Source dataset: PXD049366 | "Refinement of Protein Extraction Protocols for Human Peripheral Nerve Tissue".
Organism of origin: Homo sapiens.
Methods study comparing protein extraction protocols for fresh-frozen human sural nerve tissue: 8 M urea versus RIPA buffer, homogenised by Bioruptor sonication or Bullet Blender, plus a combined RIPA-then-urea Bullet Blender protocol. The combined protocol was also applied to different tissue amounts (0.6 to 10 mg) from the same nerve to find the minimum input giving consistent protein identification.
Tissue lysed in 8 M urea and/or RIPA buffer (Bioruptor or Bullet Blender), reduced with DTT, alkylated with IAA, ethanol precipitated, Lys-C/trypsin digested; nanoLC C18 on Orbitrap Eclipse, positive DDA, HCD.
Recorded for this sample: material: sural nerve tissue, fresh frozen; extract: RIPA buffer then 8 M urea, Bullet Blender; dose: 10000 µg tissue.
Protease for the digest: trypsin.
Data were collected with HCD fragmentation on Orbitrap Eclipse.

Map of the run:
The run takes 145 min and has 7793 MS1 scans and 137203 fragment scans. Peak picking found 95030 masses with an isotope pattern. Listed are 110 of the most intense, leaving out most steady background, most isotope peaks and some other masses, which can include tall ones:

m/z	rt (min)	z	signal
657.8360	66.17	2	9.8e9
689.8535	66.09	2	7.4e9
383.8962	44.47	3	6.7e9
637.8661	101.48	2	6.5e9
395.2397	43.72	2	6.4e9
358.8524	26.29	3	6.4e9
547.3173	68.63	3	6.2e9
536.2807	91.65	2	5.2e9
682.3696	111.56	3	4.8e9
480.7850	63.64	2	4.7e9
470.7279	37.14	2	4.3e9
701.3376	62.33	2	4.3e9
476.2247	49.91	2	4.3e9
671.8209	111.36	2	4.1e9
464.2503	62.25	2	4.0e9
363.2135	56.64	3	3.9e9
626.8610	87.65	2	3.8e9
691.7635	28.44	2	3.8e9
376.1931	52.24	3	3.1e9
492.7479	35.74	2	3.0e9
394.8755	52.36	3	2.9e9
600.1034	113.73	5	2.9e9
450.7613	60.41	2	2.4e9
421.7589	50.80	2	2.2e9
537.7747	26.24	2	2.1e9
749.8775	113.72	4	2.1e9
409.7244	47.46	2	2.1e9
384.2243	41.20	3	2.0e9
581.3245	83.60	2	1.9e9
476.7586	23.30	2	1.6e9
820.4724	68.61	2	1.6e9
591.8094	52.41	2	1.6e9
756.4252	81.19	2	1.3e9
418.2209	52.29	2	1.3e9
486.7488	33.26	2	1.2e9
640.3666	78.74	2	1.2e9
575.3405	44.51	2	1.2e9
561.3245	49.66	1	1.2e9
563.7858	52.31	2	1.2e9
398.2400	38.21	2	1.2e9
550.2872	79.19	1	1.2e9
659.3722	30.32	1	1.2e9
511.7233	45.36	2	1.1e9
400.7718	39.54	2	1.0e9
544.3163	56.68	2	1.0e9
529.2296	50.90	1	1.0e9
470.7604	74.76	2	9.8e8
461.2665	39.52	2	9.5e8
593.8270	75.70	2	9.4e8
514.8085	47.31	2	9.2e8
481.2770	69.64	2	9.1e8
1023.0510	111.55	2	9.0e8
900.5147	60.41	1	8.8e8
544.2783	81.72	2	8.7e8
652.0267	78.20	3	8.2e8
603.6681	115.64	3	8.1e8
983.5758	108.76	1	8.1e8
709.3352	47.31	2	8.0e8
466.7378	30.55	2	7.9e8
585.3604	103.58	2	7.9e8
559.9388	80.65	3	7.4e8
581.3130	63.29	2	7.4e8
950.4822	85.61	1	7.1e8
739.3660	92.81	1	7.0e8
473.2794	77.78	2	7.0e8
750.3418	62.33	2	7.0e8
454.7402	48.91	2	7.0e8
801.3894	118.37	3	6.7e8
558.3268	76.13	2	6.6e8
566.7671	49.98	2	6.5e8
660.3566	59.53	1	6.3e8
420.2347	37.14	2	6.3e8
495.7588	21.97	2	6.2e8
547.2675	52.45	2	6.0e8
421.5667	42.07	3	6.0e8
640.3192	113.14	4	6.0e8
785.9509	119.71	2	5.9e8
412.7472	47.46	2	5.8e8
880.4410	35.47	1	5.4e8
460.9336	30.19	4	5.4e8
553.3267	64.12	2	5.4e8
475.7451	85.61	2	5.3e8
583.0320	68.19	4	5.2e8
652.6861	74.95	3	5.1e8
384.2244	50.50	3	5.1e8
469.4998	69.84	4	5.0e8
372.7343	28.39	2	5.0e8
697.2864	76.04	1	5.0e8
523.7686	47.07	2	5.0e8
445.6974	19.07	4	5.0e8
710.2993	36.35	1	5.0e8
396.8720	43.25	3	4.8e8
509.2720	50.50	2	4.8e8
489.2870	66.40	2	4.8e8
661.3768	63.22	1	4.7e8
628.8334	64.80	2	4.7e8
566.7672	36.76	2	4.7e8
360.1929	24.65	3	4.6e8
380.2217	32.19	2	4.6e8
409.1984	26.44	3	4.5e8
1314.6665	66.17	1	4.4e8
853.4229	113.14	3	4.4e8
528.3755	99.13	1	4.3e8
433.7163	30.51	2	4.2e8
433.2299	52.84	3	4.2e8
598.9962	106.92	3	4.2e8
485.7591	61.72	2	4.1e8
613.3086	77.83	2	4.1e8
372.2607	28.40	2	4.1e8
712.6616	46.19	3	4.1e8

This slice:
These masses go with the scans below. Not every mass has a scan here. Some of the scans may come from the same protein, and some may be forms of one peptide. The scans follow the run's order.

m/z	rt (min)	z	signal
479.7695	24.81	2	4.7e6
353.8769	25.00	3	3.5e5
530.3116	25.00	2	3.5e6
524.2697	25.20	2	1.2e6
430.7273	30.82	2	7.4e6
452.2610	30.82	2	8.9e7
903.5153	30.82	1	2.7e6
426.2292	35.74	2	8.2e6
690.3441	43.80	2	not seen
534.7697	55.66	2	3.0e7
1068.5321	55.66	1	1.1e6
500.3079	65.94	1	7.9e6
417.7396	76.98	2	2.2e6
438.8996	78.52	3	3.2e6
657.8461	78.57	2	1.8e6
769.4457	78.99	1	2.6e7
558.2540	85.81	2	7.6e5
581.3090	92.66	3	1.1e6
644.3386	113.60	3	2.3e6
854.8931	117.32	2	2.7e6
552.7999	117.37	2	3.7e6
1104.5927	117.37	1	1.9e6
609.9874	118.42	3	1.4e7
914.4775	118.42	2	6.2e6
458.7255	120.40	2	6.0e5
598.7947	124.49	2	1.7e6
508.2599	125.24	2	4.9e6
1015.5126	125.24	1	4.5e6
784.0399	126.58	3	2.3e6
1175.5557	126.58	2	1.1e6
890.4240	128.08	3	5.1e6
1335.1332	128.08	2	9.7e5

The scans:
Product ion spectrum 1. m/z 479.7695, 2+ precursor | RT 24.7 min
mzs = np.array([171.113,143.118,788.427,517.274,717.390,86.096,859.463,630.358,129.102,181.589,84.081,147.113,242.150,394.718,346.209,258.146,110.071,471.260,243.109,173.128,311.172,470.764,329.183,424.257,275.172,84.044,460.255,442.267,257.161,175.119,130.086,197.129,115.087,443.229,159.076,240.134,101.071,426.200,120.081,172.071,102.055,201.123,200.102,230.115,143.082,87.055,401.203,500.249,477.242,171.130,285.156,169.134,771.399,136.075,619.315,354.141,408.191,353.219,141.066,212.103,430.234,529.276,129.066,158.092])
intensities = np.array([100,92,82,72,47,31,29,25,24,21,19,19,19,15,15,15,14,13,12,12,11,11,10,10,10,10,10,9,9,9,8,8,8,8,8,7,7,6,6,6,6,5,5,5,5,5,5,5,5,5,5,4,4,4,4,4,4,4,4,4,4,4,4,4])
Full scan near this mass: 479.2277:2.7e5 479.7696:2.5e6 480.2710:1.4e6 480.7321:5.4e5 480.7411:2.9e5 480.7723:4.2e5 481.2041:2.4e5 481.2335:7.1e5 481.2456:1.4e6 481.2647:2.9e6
Peak identities: {"b2+": 171.113, "a2+": 143.118, "y8+": 788.427, "y5+": 517.274, "y7+": 717.390, "imm L/I": 86.096, "y9+": 859.463, "y6+": 630.358, "y1-H2O+": 129.102, "imm K-NH3": 84.081, "y1+": 147.113, "b3+": 242.150, "y8++": 394.718, "y3+": 346.209, "y2-NH3+": 258.146, "prec-NH3++": 471.260, "int(GNA)": 243.109, "int(SI-CO)": 173.128, "b4-H2O+": 311.172, "prec-H2O++": 470.764, "b4+": 329.183, "b5-H2O+": 424.257, "y2+": 275.172, "imm Q-NH3": 84.044, "y4+": 460.255, "b5+": 442.267, "y2-H2O+": 257.161, "y1-NH3+": 130.086, "int(AA-CO)": 115.087, "y4-NH3+": 443.229, "int(AS)": 159.076, "imm Q": 101.071, "int(GN)": 172.071, "int(SI)": 201.123, "int(AQ)": 200.102, "int(AAS)": 230.115, "int(AA)": 143.082, "imm N": 87.055, "y5-NH3+": 500.249, "int(IGN)": 285.156, "y8-NH3+": 771.399, "int(AS-H2O)": 141.066, "int(AAS-H2O)": 212.103, "y9++": 430.234}
Best candidate: VAASIGNAQK (0.99)
Protein: PDZ and LIM domain protein 1 (PDLIM1, O00151)

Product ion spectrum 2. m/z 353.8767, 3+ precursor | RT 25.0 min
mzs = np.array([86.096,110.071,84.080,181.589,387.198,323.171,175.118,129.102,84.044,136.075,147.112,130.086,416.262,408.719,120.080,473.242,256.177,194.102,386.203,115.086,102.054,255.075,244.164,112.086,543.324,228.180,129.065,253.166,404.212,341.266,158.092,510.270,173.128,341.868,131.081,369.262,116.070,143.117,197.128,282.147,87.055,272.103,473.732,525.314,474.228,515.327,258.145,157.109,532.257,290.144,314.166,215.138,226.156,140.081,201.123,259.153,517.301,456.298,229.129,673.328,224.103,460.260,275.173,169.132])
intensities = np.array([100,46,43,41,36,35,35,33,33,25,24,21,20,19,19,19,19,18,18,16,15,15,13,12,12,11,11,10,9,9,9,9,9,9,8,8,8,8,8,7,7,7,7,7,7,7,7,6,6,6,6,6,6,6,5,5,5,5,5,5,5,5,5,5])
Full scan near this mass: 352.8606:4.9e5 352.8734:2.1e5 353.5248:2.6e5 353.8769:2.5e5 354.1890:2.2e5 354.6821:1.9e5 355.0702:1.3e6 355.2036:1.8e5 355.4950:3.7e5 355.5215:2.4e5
Peak identities: {"imm L/I": 86.096, "imm K-NH3": 84.080, "y1-H2O+": 129.102, "imm E-H2O": 84.044, "y1+": 147.112, "y1-NH3+": 130.086, "b2-NH3++": 120.080, "b2+": 256.177, "y3-H2O+": 386.203, "imm E": 102.054, "imm R-NH3": 112.086, "b5+": 543.324, "a2+": 228.180, "y3+": 404.212, "a3+": 341.266, "b3+": 369.262, "b5-H2O+": 525.314, "y2-NH3+": 258.145, "y4++": 259.153, "y4+": 517.301, "b4+": 456.298, "y2+": 275.173}
Best candidate: RVISSIEQK (0.85); or RVLSSIEQK (0.15)
The I/L forms fit the peaks equally well.
Protein: 14-3-3 protein beta/alpha (YWHAB, P31946) (or a close relative)

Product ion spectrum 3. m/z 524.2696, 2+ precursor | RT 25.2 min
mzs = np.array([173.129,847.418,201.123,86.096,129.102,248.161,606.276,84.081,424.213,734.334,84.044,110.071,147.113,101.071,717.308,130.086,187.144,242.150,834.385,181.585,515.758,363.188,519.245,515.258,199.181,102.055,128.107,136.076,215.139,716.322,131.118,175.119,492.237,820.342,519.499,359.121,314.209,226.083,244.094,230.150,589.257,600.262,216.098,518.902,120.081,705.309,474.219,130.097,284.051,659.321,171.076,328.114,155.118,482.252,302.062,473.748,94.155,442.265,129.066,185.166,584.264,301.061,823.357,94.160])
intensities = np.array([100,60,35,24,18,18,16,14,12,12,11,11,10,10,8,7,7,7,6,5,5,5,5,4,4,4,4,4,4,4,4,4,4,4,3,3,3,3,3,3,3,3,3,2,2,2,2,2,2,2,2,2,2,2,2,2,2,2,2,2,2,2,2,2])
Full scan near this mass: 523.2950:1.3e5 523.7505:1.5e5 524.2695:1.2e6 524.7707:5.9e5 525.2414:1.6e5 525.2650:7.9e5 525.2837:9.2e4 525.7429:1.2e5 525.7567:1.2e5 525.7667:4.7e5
Peak identities: {"a2+": 173.129, "y7+": 847.418, "b2+": 201.123, "imm L/I": 86.096, "y1-H2O+": 129.102, "y2+": 248.161, "y5+": 606.276, "imm K-NH3": 84.081, "y7++": 424.213, "y6+": 734.334, "imm E-H2O": 84.044, "y1+": 147.113, "imm Q": 101.071, "y6-NH3+": 717.308, "y1-NH3+": 130.086, "int(LQ)": 242.150, "prec-NH3++": 515.758, "y3+": 363.188, "imm E": 102.055, "y6-H2O+": 716.322, "int(NED)": 359.121, "b3+": 314.209, "int(NE-H2O)": 226.083, "int(NE)": 244.094, "y2-H2O+": 230.150, "int(NE-CO)": 216.098, "y4-H2O+": 474.219, "y8++": 473.748, "b4+": 442.265}
Best candidate: TVLQNEDTK (0.99)
Protein: Ceruloplasmin (CP, P00450)

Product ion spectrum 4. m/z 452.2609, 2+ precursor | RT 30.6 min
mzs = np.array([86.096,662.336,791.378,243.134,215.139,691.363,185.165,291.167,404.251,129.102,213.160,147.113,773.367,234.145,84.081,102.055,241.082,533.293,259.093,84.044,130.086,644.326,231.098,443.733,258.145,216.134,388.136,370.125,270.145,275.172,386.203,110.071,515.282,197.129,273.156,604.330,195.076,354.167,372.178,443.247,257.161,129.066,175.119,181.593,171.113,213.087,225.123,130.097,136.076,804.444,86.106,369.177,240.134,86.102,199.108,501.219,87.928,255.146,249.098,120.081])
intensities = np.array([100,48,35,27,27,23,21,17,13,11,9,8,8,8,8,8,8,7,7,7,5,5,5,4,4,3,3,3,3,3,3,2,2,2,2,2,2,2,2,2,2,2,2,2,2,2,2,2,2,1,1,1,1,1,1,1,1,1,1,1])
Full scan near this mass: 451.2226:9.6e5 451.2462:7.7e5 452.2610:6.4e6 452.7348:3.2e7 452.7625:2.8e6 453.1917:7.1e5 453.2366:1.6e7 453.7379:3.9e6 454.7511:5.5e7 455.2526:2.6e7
Compared with scan 2, the neutral mass is about 156.10 Da lighter. The peaks in common include that scan's y1+ and y2+. Moved by the same mass: scan 2's b3+ to 213.160 (b2+ here).
Peak identities: {"imm L/I": 86.096, "y6+": 691.363, "a2+": 185.165, "y1-H2O+": 129.102, "b2+": 213.160, "y1+": 147.113, "imm K-NH3": 84.081, "imm E": 102.055, "imm E-H2O": 84.044, "y1-NH3+": 130.086, "y2-NH3+": 258.145, "y2+": 275.172, "y3-H2O+": 386.203, "y5+": 604.330, "y2-H2O+": 257.161, "y7+": 804.444}
Best candidate: VISSIEQK (0.95)
Protein: 14-3-3 protein beta/alpha (YWHAB, P31946) (or a close relative)

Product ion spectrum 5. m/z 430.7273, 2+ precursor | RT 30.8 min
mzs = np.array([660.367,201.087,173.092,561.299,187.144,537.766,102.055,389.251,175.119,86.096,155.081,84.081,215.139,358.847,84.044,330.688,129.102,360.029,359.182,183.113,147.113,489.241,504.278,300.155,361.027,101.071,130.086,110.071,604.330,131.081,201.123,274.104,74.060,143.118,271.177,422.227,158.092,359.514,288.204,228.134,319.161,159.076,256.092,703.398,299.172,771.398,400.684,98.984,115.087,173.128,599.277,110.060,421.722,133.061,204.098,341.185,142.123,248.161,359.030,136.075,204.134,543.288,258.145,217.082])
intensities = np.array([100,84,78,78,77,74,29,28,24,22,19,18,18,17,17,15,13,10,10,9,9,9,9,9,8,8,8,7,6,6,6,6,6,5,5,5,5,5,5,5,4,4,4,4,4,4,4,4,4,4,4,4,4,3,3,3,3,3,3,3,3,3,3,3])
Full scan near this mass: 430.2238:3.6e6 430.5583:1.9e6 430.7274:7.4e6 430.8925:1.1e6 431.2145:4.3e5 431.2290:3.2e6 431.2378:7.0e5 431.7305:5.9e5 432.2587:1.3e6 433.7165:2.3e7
Peak identities: {"y6+": 660.367, "b2+": 201.087, "a2+": 173.092, "y5+": 561.299, "int(TI-CO)": 187.144, "imm E": 102.055, "y3+": 389.251, "y1+": 175.119, "imm L/I": 86.096, "int(TI)": 215.139, "imm E-H2O": 84.044, "y6++": 330.688, "y4+": 504.278, "b3+": 300.155, "int(GDT)": 274.104, "imm T": 74.060, "y2-NH3+": 271.177, "y1-NH3+": 158.092, "y2+": 288.204, "int(GDT-H2O)": 256.092, "y7-H2O+": 771.398, "prec-H2O++": 421.722, "y5-H2O+": 543.288, "int(DT)": 217.082}
Best candidate: AEVGDTIR (0.99)
Protein: Ceruloplasmin (CP, P00450)

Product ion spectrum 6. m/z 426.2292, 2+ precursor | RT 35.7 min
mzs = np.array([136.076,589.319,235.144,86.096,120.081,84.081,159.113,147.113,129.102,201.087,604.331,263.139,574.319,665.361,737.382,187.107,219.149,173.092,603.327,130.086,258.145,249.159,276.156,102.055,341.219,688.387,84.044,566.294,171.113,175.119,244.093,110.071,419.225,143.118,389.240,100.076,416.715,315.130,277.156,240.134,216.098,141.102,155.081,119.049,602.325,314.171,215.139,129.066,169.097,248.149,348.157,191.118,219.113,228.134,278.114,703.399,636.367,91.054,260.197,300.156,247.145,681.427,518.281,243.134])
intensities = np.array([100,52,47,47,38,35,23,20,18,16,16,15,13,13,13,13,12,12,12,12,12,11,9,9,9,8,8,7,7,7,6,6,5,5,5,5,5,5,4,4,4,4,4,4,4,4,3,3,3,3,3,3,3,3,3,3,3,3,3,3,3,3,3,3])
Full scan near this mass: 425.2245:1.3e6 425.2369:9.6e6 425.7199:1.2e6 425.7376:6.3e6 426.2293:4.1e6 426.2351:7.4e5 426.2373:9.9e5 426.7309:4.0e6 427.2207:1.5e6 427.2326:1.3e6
Peak identities: {"imm Y": 136.076, "y5+": 589.319, "a2+": 235.144, "imm L/I": 86.096, "imm K-NH3": 84.081, "y1+": 147.113, "y1-H2O+": 129.102, "int(AE)": 201.087, "b2+": 263.139, "int(AE-CO)": 173.092, "y1-NH3+": 130.086, "y2-H2O+": 258.145, "y2+": 276.156, "imm E": 102.055, "y6+": 688.387, "imm E-H2O": 84.044, "int(VA)": 171.113, "int(VA-CO)": 143.118, "y3+": 389.240, "int(AEI)": 314.171, "int(EI-CO)": 215.139, "int(VAE)": 300.156, "y4+": 518.281, "int(EI)": 243.134}
Best candidate: YVAEIEK (0.99)
Protein: Proteasome subunit alpha type-7 (PSMA7, O14818)

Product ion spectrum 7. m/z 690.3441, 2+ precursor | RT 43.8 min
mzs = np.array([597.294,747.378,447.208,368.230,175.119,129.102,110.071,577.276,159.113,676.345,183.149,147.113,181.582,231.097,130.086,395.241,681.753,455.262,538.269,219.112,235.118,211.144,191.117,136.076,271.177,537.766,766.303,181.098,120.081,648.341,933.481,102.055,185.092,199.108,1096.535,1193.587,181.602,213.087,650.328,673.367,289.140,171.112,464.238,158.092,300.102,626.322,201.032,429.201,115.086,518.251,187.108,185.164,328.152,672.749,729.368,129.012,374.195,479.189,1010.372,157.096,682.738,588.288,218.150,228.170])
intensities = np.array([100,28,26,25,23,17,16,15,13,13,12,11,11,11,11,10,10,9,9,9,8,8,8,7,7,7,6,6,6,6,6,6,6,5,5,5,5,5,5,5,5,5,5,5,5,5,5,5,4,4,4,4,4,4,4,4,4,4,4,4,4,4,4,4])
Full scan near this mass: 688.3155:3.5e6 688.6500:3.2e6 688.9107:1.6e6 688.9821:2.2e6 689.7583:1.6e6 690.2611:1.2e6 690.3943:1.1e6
Peak identities: {"y12++": 597.294, "y4+": 447.208, "imm H": 110.071, "int(PPSASH)": 577.276, "a2+": 159.113, "y2-H2O+": 231.097, "b10+": 933.481, "y1-H2O+": 102.055, "y11+": 1096.535, "y12+": 1193.587, "b7+": 626.322, "y4-H2O+": 429.201, "y5+": 518.251, "b2+": 187.108, "int(PTE)": 328.152, "y12-H2O++": 588.288}
Best candidate: SVPPSASHVAPTET (0.70)
Protein: Ceruloplasmin (CP, P00450), if the peptide is right

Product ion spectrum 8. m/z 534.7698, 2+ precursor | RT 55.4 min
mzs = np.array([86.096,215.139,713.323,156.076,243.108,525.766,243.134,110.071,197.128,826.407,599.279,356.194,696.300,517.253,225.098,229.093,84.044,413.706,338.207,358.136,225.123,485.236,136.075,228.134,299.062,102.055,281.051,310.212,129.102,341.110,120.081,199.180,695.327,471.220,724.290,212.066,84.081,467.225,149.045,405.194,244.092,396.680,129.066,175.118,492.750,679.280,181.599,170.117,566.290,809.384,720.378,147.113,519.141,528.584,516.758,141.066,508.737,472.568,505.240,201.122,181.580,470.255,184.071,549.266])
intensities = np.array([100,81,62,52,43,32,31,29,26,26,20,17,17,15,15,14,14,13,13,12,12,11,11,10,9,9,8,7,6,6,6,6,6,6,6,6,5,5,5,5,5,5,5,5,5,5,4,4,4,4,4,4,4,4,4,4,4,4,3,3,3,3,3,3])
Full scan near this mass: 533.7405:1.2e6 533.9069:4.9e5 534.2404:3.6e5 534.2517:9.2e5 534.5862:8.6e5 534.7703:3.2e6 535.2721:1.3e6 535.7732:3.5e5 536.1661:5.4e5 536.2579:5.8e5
Peak identities: {"imm L/I": 86.096, "a2+": 215.139, "y6+": 713.323, "y1+": 156.076, "y2+": 243.108, "prec-H2O++": 525.766, "b2+": 243.134, "imm H": 110.071, "y7+": 826.407, "y5+": 599.279, "y3+": 356.194, "y6-NH3+": 696.300, "y2-H2O+": 225.098, "int(NN)": 229.093, "imm E-H2O": 84.044, "y7++": 413.706, "b3-H2O+": 338.207, "int(NNE)": 358.136, "b2-H2O+": 225.123, "y4+": 485.236, "int(IN)": 228.134, "a1+": 102.055, "int(INNE)": 471.220, "y4-H2O+": 467.225, "y7-NH3++": 405.194, "int(NE)": 244.092, "b5-H2O+": 566.290, "y7-NH3+": 809.384, "int(LS)": 201.122}
Best candidate: ELINNELSH (0.99)
Protein: Protein S100-B (S100B, P04271)

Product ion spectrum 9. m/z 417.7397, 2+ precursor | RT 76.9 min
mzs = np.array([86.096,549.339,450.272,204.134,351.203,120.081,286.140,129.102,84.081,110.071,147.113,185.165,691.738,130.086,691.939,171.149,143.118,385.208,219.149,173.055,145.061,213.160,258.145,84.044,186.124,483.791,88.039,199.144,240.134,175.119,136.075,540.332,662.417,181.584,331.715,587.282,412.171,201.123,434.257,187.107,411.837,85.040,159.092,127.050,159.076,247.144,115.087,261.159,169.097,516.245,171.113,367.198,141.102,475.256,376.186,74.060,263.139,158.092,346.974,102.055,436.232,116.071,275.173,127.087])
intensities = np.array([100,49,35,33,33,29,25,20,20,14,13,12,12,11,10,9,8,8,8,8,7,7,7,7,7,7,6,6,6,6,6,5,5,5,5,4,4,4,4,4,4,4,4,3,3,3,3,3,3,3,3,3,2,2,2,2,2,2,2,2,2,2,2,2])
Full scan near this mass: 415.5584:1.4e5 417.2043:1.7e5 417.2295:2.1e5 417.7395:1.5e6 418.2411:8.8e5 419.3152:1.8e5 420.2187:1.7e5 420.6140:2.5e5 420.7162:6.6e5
Peak identities: {"imm L/I": 86.096, "y5+": 549.339, "y4+": 450.272, "y2+": 204.134, "y3+": 351.203, "imm F": 120.081, "b3+": 286.140, "y1-H2O+": 129.102, "imm K-NH3": 84.081, "y1+": 147.113, "int(LV-CO)": 185.165, "y1-NH3+": 130.086, "int(VV-CO)": 171.149, "int(GL-CO)": 143.118, "b4+": 385.208, "int(VF-CO)": 219.149, "b2+": 173.055, "a2+": 145.061, "int(LV)": 213.160, "a3+": 258.145, "y2-H2O+": 186.124, "a1+": 88.039, "int(VV)": 199.144, "y6+": 662.417, "y6++": 331.715, "y2-NH3+": 187.107, "int(VF)": 247.144, "int(GL)": 171.113, "b4-H2O+": 367.198, "y5++": 275.173}
Best candidate: DGLVVFGK (0.99)
Protein: Secernin-1 (SCRN1, Q12765)

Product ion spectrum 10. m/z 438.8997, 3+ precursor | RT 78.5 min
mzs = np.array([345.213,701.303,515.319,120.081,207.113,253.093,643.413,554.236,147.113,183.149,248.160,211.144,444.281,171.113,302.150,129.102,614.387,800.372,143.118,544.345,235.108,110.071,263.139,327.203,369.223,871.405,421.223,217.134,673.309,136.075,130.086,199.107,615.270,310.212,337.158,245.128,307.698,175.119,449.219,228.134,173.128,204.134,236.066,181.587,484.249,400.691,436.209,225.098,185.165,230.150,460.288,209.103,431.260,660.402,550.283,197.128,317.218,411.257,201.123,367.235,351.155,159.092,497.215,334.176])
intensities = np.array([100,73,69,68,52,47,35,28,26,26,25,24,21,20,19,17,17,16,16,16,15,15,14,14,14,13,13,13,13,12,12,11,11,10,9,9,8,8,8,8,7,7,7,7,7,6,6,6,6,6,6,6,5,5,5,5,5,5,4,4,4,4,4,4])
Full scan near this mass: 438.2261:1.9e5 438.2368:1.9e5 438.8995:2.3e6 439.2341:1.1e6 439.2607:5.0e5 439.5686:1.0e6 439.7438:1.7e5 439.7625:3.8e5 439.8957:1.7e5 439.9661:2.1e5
Peak identities: {"y3+": 345.213, "b6+": 701.303, "y5+": 515.319, "imm F": 120.081, "b2+": 253.093, "b5+": 554.236, "y1+": 147.113, "y2+": 248.160, "y4+": 444.281, "int(VA)": 171.113, "int(PFG)": 302.150, "y1-H2O+": 129.102, "y6+": 614.387, "b7+": 800.372, "int(VA-CO)": 143.118, "imm H": 110.071, "y3-H2O+": 327.203, "b8+": 871.405, "int(PF-CO)": 217.134, "a6+": 673.309, "y1-NH3+": 130.086, "int(PT)": 199.107, "int(PF)": 245.128, "y6++": 307.698, "int(PFGF)": 449.219, "b7++": 400.691, "b8++": 436.209, "a2+": 225.098, "y2-H2O+": 230.150, "int(VP)": 197.128, "int(VAVP)": 367.235, "b6++": 351.155, "b4+": 497.215}
Best candidate: DHPFGFVAVPTK (0.99)
Protein: SUMO-conjugating enzyme UBC9 (UBE2I, P63279)
Likely interfering peptide: SFVLNLGK (2+, m/z 439.26): y2+ 204.134, b2+ 235.108, y3+ 317.218, b3+ 334.176, y4+ 431.260, y5+ 544.345, y6+ 643.413

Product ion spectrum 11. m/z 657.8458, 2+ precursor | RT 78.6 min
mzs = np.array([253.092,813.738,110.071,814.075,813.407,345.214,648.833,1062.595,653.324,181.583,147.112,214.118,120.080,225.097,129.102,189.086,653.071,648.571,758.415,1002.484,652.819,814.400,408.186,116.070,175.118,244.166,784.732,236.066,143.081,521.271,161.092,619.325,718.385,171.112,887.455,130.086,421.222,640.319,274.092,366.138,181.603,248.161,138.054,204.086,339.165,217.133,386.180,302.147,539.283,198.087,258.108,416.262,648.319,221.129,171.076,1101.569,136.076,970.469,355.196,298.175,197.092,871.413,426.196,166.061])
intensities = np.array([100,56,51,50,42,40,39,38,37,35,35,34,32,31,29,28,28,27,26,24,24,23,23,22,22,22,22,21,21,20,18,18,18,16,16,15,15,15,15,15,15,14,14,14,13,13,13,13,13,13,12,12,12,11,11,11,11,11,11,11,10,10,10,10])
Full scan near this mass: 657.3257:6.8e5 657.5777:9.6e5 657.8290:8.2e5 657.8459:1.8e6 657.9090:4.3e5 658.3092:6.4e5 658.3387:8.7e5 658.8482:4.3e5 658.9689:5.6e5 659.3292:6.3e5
The same neutral mass as scan 10, at another charge and at about the same time. Shared peaks include scan 10's b2+, b8+, y1+, y2+ and y3+.
Peak identities: {"b2+": 253.092, "imm H": 110.071, "y3+": 345.214, "prec-H2O++": 648.833, "y10+": 1062.595, "y1+": 147.112, "imm F": 120.080, "a2+": 225.097, "y1-H2O+": 129.102, "int(PFGFVA)": 619.325, "y1-NH3+": 130.086, "y2+": 248.161, "int(PFG)": 302.147, "b9+": 970.469, "int(VPT)": 298.175, "b8+": 871.413}
Best candidate: DHPFGFVAVPTK (0.90)
Protein: SUMO-conjugating enzyme UBC9 (UBE2I, P63279)

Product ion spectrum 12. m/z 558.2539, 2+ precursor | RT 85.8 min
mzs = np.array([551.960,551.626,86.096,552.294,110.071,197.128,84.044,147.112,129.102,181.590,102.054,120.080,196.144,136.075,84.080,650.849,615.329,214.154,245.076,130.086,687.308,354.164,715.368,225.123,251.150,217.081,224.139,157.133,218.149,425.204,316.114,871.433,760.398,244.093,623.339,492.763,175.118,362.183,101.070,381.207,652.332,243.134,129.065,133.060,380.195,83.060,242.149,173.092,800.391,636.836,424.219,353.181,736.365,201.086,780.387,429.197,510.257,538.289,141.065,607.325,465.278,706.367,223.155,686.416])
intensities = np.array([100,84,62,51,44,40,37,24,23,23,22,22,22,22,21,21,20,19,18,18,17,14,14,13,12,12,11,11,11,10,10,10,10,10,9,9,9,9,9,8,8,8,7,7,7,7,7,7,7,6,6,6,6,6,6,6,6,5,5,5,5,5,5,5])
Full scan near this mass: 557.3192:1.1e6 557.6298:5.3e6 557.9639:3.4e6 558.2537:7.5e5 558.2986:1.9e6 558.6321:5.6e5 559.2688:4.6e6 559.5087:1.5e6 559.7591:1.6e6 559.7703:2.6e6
Peak identities: {"imm L/I": 86.096, "imm E-H2O": 84.044, "imm E": 102.054, "imm F": 120.080, "imm Y": 136.075, "b2+": 245.076, "y5+": 687.308, "a2+": 217.081, "b3+": 316.114, "y7+": 871.433, "y1+": 175.118, "y6+": 800.391, "b4+": 429.197}
Best candidate: DEAISDYFR (0.45)
Protein: Bifunctional purine biosynthesis protein ATIC (ATIC, P31939), if the peptide is right

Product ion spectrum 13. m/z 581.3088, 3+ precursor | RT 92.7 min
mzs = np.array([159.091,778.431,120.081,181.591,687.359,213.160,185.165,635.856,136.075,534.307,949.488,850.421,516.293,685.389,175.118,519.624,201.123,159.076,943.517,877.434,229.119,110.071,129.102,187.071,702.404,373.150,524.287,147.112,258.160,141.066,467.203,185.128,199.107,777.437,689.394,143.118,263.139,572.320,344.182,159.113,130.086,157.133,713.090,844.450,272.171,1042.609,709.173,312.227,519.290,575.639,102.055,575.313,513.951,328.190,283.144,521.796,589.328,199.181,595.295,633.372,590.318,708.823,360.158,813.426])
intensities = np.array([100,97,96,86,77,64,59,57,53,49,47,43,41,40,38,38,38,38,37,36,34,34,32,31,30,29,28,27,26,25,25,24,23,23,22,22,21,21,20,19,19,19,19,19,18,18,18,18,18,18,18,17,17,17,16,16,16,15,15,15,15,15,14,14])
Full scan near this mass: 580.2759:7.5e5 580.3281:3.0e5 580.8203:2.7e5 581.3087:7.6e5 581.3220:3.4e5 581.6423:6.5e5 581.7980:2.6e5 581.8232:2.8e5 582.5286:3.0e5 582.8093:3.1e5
Peak identities: {"imm W": 159.091, "y13++": 778.431, "y11++": 635.856, "y12++": 685.389, "a2+": 159.076, "y8+": 943.517, "y1-H2O+": 129.102, "b2+": 187.071, "b3+": 373.150, "y1+": 147.112, "y1-NH3+": 130.086, "y7+": 844.450, "y13+++": 519.290, "prec-NH3+++": 575.639, "imm E": 102.055, "y3-NH3+": 328.190, "y9++": 521.796}
Best candidate: GEWVEVVVDDRLPTK (0.99)
Protein: Calpain-2 catalytic subunit (CAPN2, P17655)

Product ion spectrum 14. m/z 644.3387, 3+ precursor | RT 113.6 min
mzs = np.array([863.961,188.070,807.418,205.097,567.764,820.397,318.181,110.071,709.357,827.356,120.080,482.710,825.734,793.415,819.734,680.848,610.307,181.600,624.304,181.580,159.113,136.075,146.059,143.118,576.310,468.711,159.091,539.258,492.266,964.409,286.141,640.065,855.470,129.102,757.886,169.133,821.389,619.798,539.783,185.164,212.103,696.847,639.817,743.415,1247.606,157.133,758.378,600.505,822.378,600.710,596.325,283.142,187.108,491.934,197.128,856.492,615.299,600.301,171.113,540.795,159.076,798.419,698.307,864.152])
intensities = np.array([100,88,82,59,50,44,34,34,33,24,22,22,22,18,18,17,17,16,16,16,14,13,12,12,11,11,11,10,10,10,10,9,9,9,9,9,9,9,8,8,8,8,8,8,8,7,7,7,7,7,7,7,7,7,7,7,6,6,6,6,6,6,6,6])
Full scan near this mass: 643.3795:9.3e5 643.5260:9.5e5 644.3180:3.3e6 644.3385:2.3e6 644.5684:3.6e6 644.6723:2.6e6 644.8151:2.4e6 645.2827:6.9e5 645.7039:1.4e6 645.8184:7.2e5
Peak identities: {"b16++": 863.961, "b15++": 807.418, "y1+": 205.097, "b10++": 567.764, "y2+": 318.181, "imm H": 110.071, "b13++": 709.357, "b7+": 827.356, "b8++": 482.710, "b12++": 680.848, "b11++": 624.304, "int(LG-CO)": 143.118, "imm W": 159.091, "b9++": 539.258, "b8+": 964.409, "b14++": 757.886, "int(PV-CO)": 169.133, "b4-NH3++": 212.103, "b11+": 1247.606, "int(PV)": 197.128, "b11-H2O++": 615.299, "int(LG)": 171.113, "b15-H2O++": 798.419, "b6+": 698.307}
Best candidate: ERGPEEEHLGILGPVIW (0.99)
Protein: Ceruloplasmin (CP, P00450)

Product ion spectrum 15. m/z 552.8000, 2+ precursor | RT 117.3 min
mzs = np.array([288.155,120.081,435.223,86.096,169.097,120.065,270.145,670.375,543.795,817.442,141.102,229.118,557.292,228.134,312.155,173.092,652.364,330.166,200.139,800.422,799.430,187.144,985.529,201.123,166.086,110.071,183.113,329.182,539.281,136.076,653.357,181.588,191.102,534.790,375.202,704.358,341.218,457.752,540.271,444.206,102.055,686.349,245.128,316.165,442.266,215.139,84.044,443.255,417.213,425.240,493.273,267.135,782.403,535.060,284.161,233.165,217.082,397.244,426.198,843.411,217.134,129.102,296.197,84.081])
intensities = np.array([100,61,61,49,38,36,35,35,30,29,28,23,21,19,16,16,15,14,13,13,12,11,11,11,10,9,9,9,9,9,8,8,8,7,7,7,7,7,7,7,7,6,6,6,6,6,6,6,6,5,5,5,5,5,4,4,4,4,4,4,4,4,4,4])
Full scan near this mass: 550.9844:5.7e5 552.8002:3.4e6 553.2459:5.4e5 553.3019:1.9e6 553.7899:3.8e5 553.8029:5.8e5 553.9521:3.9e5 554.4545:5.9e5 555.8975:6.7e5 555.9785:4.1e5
Peak identities: {"y3+": 288.155, "imm F": 120.081, "y4+": 435.223, "imm L/I": 86.096, "int(PA)": 169.097, "y1+": 120.065, "y3-H2O+": 270.145, "b6+": 670.375, "prec-H2O++": 543.795, "b7+": 817.442, "int(PA-CO)": 141.102, "b2+": 229.118, "b5+": 557.292, "int(IN)": 228.134, "b3-H2O+": 312.155, "y2-H2O+": 173.092, "b6-H2O+": 652.364, "b3+": 330.166, "int(IN-CO)": 200.139, "b7-NH3+": 800.422, "b7-H2O+": 799.430, "int(TI-CO)": 187.144, "b9+": 985.529, "a2+": 201.123, "int(TIN)": 329.182, "b5-H2O+": 539.281, "b6-NH3+": 653.357, "y2+": 191.102, "int(NLF)": 375.202, "int(INL)": 341.218, "b5-NH3+": 540.271, "int(DTIN)": 444.206, "y1-H2O+": 102.055, "int(FP)": 245.128, "int(FPA)": 316.165, "int(TINL)": 442.266, "int(TI)": 215.139, "y4-H2O+": 417.213, "b4-H2O+": 425.240, "int(DT)": 217.082, "int(FP-CO)": 217.134}
Best candidate: IDTINLFPAT (0.99)
Protein: Ceruloplasmin (CP, P00450)

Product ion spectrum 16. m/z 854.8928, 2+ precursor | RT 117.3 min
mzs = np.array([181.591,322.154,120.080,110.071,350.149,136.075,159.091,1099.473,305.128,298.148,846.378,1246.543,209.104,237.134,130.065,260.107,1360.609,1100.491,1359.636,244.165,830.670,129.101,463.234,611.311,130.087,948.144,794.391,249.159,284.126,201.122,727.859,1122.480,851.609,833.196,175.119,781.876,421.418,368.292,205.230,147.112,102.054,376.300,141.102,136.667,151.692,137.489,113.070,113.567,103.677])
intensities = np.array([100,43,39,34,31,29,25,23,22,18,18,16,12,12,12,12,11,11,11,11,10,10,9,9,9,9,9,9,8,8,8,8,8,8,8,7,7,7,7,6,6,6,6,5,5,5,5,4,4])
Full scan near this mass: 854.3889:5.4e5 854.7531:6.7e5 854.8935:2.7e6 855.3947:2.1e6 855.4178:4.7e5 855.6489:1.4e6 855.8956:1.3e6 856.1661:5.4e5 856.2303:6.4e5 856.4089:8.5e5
Peak identities: {"a2+": 322.154, "imm F": 120.080, "imm H": 110.071, "b2+": 350.149, "imm Y": 136.075, "imm W": 159.091, "y11+": 1099.473, "y3+": 298.148, "prec-NH3++": 846.378, "y12+": 1246.543, "int(HA)": 209.104, "int(VH)": 237.134, "y13+": 1359.636, "b3+": 463.234, "y6+": 611.311, "imm E": 102.054}
Best candidate: WYLFGMGNEVDVHAA (0.85)
Protein: Ceruloplasmin (CP, P00450)

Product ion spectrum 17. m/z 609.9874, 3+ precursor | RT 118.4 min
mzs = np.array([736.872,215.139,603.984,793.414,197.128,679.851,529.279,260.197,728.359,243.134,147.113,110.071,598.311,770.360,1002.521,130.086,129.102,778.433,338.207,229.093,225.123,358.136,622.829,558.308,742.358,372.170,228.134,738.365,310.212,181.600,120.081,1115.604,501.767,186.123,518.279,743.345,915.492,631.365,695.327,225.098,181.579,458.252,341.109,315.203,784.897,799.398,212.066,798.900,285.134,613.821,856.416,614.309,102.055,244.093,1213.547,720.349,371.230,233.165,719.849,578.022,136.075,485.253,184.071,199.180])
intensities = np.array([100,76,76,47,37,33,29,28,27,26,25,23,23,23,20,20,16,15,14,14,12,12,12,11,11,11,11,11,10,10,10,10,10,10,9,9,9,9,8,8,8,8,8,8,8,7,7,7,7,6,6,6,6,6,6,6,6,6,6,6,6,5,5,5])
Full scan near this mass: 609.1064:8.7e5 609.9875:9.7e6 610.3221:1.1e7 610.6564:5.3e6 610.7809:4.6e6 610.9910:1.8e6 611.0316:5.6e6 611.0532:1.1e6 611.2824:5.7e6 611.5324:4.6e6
Compared with scan 8, this peptide measures about 759.42 Da heavier. Shared peaks include scan 8's b2+. Shifted by that mass, divided by the ion's charge: scan 8's y1+ to 915.492 (y7+ here), y2+ to 1002.521 (y8+ here), y3+ to 1115.604 (y9+ here), y7++ to 793.414 (y13++ here).
Peak identities: {"y12++": 736.872, "a2+": 215.139, "prec-H2O+++": 603.984, "y13++": 793.414, "y11++": 679.851, "y13+++": 529.279, "y2+": 260.197, "y12-NH3++": 728.359, "b2+": 243.134, "y1+": 147.113, "imm H": 110.071, "y8+": 1002.521, "y1-NH3+": 130.086, "y1-H2O+": 129.102, "y6+": 778.433, "b3-H2O+": 338.207, "int(NN)": 229.093, "b2-H2O+": 225.123, "int(NNE)": 358.136, "y10++": 622.829, "y9++": 558.308, "int(IN)": 228.134, "imm F": 120.081, "y9+": 1115.604, "y8++": 501.767, "y4+": 518.279, "y7+": 915.492, "y5+": 631.365, "int(SH)": 225.098, "y7++": 458.252, "int(HF)": 285.134, "y10-H2O++": 613.821, "a1+": 102.055, "int(NE)": 244.093, "y3-H2O+": 371.230, "int(LSHF)": 485.253}
Best candidate: ELINNELSHFLEEIK (0.99)
Protein: Protein S100-B (S100B, P04271)

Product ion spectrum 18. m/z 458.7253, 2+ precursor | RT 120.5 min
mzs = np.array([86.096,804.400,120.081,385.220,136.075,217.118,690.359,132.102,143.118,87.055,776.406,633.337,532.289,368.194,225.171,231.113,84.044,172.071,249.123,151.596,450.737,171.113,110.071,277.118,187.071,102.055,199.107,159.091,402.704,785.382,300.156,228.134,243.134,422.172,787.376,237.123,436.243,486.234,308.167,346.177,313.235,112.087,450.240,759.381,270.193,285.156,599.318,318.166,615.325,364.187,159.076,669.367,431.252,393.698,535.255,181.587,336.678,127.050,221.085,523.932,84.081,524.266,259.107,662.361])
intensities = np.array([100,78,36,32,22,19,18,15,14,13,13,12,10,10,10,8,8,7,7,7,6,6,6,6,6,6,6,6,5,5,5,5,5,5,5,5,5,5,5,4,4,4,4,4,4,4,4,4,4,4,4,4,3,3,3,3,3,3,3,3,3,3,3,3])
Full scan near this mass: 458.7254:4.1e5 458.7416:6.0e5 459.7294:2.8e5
Peak identities: {"imm L/I": 86.096, "imm F": 120.081, "imm Y": 136.075, "y2+": 217.118, "imm E-H2O": 84.044, "a2+": 249.123, "b2+": 277.118, "a1+": 102.055, "y2-H2O+": 199.107, "b3-H2O+": 422.172, "y3-H2O+": 346.177, "y3+": 364.187, "b4-H2O+": 535.255, "b2-H2O+": 259.107}
Best candidate: EFYLFPT (0.45)
Protein: Ceruloplasmin (CP, P00450), if the peptide is right

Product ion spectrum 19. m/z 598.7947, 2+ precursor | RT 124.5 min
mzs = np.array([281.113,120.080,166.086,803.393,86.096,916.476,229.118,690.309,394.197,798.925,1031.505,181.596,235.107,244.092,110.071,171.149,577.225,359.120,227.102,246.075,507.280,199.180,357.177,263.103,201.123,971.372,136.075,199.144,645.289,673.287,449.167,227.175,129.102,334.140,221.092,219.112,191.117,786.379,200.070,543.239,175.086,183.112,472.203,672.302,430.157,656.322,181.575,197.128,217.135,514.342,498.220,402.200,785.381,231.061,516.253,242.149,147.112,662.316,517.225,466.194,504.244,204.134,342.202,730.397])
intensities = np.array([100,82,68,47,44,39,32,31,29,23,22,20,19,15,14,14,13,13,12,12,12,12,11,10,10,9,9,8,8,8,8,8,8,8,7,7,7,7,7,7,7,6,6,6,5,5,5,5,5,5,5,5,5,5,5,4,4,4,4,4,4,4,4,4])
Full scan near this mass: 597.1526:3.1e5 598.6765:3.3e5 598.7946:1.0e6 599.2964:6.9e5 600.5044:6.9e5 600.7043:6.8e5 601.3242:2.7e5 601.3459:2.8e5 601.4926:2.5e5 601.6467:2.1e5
Peak identities: {"y2+": 281.113, "imm F": 120.080, "y1+": 166.086, "b7+": 803.393, "imm L/I": 86.096, "b8+": 916.476, "int(ID)": 229.118, "b6+": 690.309, "y3+": 394.197, "b9+": 1031.505, "int(DQ)": 244.092, "b5+": 577.225, "int(DDQ)": 359.120, "y4+": 507.280, "int(LI-CO)": 199.180, "int(DQL)": 357.177, "y2-H2O+": 263.103, "int(ID-CO)": 201.123, "b6-NH3+": 673.287, "b4+": 449.167, "int(LI)": 227.175, "b3+": 334.140, "b2+": 219.112, "a2+": 191.117, "int(DDQL)": 472.203, "b6-H2O+": 672.302, "int(ADDQ)": 430.157, "b7-H2O+": 785.381, "int(DD)": 231.061, "int(QL)": 242.149, "a6+": 662.316, "int(IID)": 342.202}
Best candidate: FADDQLIIDF (0.99)
Protein: Calpain-2 catalytic subunit (CAPN2, P17655)

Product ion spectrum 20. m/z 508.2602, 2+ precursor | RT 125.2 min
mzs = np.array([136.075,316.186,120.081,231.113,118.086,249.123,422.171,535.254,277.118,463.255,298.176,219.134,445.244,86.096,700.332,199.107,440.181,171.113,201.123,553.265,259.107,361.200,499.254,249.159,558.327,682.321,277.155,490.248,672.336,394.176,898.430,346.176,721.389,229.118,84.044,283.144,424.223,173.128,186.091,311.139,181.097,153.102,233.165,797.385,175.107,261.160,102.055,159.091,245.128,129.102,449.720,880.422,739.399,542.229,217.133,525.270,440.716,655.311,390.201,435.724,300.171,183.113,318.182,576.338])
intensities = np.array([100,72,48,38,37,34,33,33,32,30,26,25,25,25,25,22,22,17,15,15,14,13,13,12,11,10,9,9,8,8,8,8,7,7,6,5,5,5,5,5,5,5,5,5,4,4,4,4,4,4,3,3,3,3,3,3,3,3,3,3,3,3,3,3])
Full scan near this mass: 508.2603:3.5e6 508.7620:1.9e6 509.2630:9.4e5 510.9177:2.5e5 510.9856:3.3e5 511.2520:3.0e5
Peak identities: {"imm Y": 136.075, "y3+": 316.186, "imm F": 120.081, "y1+": 118.086, "a2+": 249.123, "b3-H2O+": 422.171, "b4-H2O+": 535.254, "b2+": 277.118, "y4+": 463.255, "y3-H2O+": 298.176, "y2+": 219.134, "y4-H2O+": 445.244, "imm L/I": 86.096, "b5+": 700.332, "int(PT)": 199.107, "b3+": 440.181, "int(PT-CO)": 171.113, "y2-H2O+": 201.123, "b4+": 553.265, "b2-H2O+": 259.107, "prec-H2O++": 499.254, "int(YL-CO)": 249.159, "y5-H2O+": 558.327, "b5-H2O+": 682.321, "int(YL)": 277.155, "a5+": 672.336, "b7+": 898.430, "int(FPT)": 346.176, "y6-H2O+": 721.389, "imm E-H2O": 84.044, "int(FY-CO)": 283.144, "int(FYL)": 424.223, "int(FY)": 311.139, "int(PT-H2O)": 181.097, "int(LF-CO)": 233.165, "b6+": 797.385, "int(LF)": 261.160, "a1+": 102.055, "int(FP)": 245.128, "b7-H2O+": 880.422, "y6+": 739.399, "int(FP-CO)": 217.133, "a4+": 525.270, "y5+": 576.338}
Best candidate: EFYLFPTV (0.99)
Protein: Ceruloplasmin (CP, P00450)

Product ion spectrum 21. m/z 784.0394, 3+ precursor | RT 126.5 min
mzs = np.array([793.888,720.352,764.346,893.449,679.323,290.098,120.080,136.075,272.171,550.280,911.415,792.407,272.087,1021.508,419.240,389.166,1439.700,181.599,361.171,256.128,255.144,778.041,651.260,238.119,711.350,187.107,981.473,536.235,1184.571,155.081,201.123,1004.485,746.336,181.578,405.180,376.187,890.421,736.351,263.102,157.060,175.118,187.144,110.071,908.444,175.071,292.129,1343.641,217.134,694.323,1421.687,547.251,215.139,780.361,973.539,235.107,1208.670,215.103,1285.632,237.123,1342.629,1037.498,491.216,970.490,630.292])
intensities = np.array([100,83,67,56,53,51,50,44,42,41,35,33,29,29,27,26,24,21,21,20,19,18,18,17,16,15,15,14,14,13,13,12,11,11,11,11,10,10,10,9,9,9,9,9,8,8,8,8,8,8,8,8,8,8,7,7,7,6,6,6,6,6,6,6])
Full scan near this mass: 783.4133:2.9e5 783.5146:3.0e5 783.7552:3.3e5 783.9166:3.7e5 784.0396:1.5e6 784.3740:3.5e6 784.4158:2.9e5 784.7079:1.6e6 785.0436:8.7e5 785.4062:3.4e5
Peak identities: {"y13++": 793.888, "y12++": 720.352, "b7+": 764.346, "y7+": 893.449, "y5+": 679.323, "b3+": 290.098, "imm F": 120.080, "imm Y": 136.075, "y2+": 272.171, "y4+": 550.280, "b8+": 911.415, "y6+": 792.407, "b3-H2O+": 272.087, "y8+": 1021.508, "y3+": 419.240, "b4+": 389.166, "y12+": 1439.700, "a4+": 361.171, "int(PGT)": 256.128, "y2-NH3+": 255.144, "prec-H2O+++": 778.041, "b6+": 651.260, "int(PGT-H2O)": 238.119, "y12-H2O++": 711.350, "int(DV-CO)": 187.107, "y16++": 981.473, "b5+": 536.235, "y9+": 1184.571, "int(PG)": 155.081, "y8-NH3+": 1004.485, "b7-H2O+": 746.336, "int(FDI)": 376.187, "a7+": 736.351, "int(FD)": 263.102, "b2-H2O+": 157.060, "y1+": 175.118, "int(TL-CO)": 187.144, "b2+": 175.071, "int(YQ)": 292.129, "y12-H2O+": 1421.687, "int(PGTYQ)": 547.251, "int(TL)": 215.139, "int(FD-CO)": 235.107, "int(DV)": 215.103, "y10+": 1285.632}
Best candidate: SSDVFDIFPGTYQTLEMFPR (0.99)
Protein: Ceruloplasmin (CP, P00450)

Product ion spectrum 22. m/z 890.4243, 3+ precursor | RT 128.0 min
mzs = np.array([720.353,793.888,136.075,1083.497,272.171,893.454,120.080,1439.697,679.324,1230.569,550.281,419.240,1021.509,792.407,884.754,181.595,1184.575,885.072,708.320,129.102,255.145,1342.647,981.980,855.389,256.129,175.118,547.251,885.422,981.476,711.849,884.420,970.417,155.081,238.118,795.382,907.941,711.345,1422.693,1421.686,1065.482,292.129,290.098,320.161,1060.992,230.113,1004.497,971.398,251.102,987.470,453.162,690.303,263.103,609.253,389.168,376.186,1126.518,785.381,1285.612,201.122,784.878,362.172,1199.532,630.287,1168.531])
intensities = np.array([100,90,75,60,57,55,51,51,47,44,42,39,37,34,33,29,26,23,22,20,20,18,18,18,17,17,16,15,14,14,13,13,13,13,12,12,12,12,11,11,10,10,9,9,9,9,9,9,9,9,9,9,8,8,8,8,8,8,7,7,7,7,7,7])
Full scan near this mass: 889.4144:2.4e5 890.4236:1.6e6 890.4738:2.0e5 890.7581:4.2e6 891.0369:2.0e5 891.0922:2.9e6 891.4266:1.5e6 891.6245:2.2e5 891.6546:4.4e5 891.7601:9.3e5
Against scan 21, this peptide measures about 319.15 Da heavier. Recurring here: that scan's y6+, y7+, y8+, y9+, y12+, y12++, y13++ and y16++. Moved by the same mass: scan 21's b3+ to 609.253 (b6+ here), b4+ to 708.320 (b7+ here), b5+ to 855.389 (b8+ here), b6+ to 970.417 (b9+ here), b7+ to 1083.497 (b10+ here).
Peak identities: {"y12++": 720.353, "y13++": 793.888, "imm Y": 136.075, "b10+": 1083.497, "y2+": 272.171, "y7+": 893.454, "imm F": 120.080, "y12+": 1439.697, "y5+": 679.324, "b11+": 1230.569, "y4+": 550.281, "y3+": 419.240, "y8+": 1021.509, "y6+": 792.407, "prec-NH3+++": 884.754, "y9+": 1184.575, "b7+": 708.320, "a2+": 129.102, "y2-NH3+": 255.145, "y11+": 1342.647, "y16++ isotope": 981.980, "b8+": 855.389, "int(PGT)": 256.129, "y1+": 175.118, "int(PGTYQ)": 547.251, "y16++": 981.476, "y12-H2O++ isotope": 711.849, "prec-H2O+++": 884.420, "b9+": 970.417, "int(PG)": 155.081, "int(PGT-H2O)": 238.118, "y15++": 907.941, "y12-H2O++": 711.345, "y12-H2O+ isotope": 1422.693, "y12-H2O+": 1421.686, "b10-H2O+": 1065.482, "int(YQ)": 292.129, "int(SSD)": 290.098, "b3+": 320.161, "int(QT)": 230.113, "y8-NH3+": 1004.497, "int(YS)": 251.102, "int(YSSD)": 453.162, "b7-H2O+": 690.303, "int(FD)": 263.103, "b6+": 609.253, "int(SSDV)": 389.168, "int(FDI)": 376.186, "y13-NH3++": 785.381, "y13-H2O++": 784.878, "int(DVF)": 362.172}
Best candidate: GVYSSDVFDIFPGTYQTLEMFPR (0.99)
Protein: Ceruloplasmin (CP, P00450)

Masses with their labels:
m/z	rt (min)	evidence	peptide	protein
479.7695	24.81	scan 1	VAASIGNAQK	PDLIM1
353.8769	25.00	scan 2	RVISSIEQK	YWHAB (or a close relative)
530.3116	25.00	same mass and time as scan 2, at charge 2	RVISSIEQK	YWHAB (or a close relative)
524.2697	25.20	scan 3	TVLQNEDTK	CP
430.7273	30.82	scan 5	AEVGDTIR	CP
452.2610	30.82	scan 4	VISSIEQK	YWHAB (or a close relative)
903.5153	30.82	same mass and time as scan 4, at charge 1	VISSIEQK	YWHAB (or a close relative)
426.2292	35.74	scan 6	YVAEIEK	PSMA7
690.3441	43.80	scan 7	SVPPSASHVAPTET (uncertain)	CP, if the peptide is right
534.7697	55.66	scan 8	ELINNELSH	S100B
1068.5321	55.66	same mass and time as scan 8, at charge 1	ELINNELSH	S100B
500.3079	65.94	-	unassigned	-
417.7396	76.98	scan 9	DGLVVFGK	SCRN1
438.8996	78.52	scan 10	DHPFGFVAVPTK	UBE2I
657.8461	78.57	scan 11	DHPFGFVAVPTK	UBE2I
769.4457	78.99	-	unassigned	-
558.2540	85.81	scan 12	DEAISDYFR (only a guess)	ATIC, if the peptide is right
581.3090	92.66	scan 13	GEWVEVVVDDRLPTK	CAPN2
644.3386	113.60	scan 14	ERGPEEEHLGILGPVIW	CP
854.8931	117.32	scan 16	WYLFGMGNEVDVHAA	CP
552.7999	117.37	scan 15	IDTINLFPAT	CP
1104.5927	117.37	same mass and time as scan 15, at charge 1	IDTINLFPAT	CP
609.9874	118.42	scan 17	ELINNELSHFLEEIK	S100B
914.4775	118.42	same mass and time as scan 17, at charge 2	ELINNELSHFLEEIK	S100B
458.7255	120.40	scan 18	EFYLFPT (only a guess)	CP, if the peptide is right
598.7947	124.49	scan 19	FADDQLIIDF	CAPN2
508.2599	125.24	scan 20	EFYLFPTV	CP
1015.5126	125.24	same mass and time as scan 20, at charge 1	EFYLFPTV	CP
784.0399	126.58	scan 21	SSDVFDIFPGTYQTLEMFPR	CP
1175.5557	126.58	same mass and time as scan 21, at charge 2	SSDVFDIFPGTYQTLEMFPR	CP
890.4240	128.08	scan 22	GVYSSDVFDIFPGTYQTLEMFPR	CP
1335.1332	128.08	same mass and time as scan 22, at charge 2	GVYSSDVFDIFPGTYQTLEMFPR	CP

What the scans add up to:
- Scans 2 and 4: 2 peptides of 14-3-3 protein beta/alpha (YWHAB, P31946). These scans cover residues 62-70 of its 246 residues. Each could also come from a close relative.
- Scans 3, 5, 14, 15, 16, 20, 21 and 22: 8 peptides of Ceruloplasmin (CP, P00450). These scans cover residues 283-297, 311-320, 438-462, 577-584, 1009-1031 and 1055-1063 of its 1065 residues. Scans 7 and 18 may belong here too.
- Scans 8 and 17: 2 peptides of Protein S100-B (S100B, P04271). These scans cover residues 35-49 of its 92 residues.
- Scans 13 and 19: 2 peptides of Calpain-2 catalytic subunit (CAPN2, P17655). These scans cover residues 147-161 and 650-659 of its 700 residues.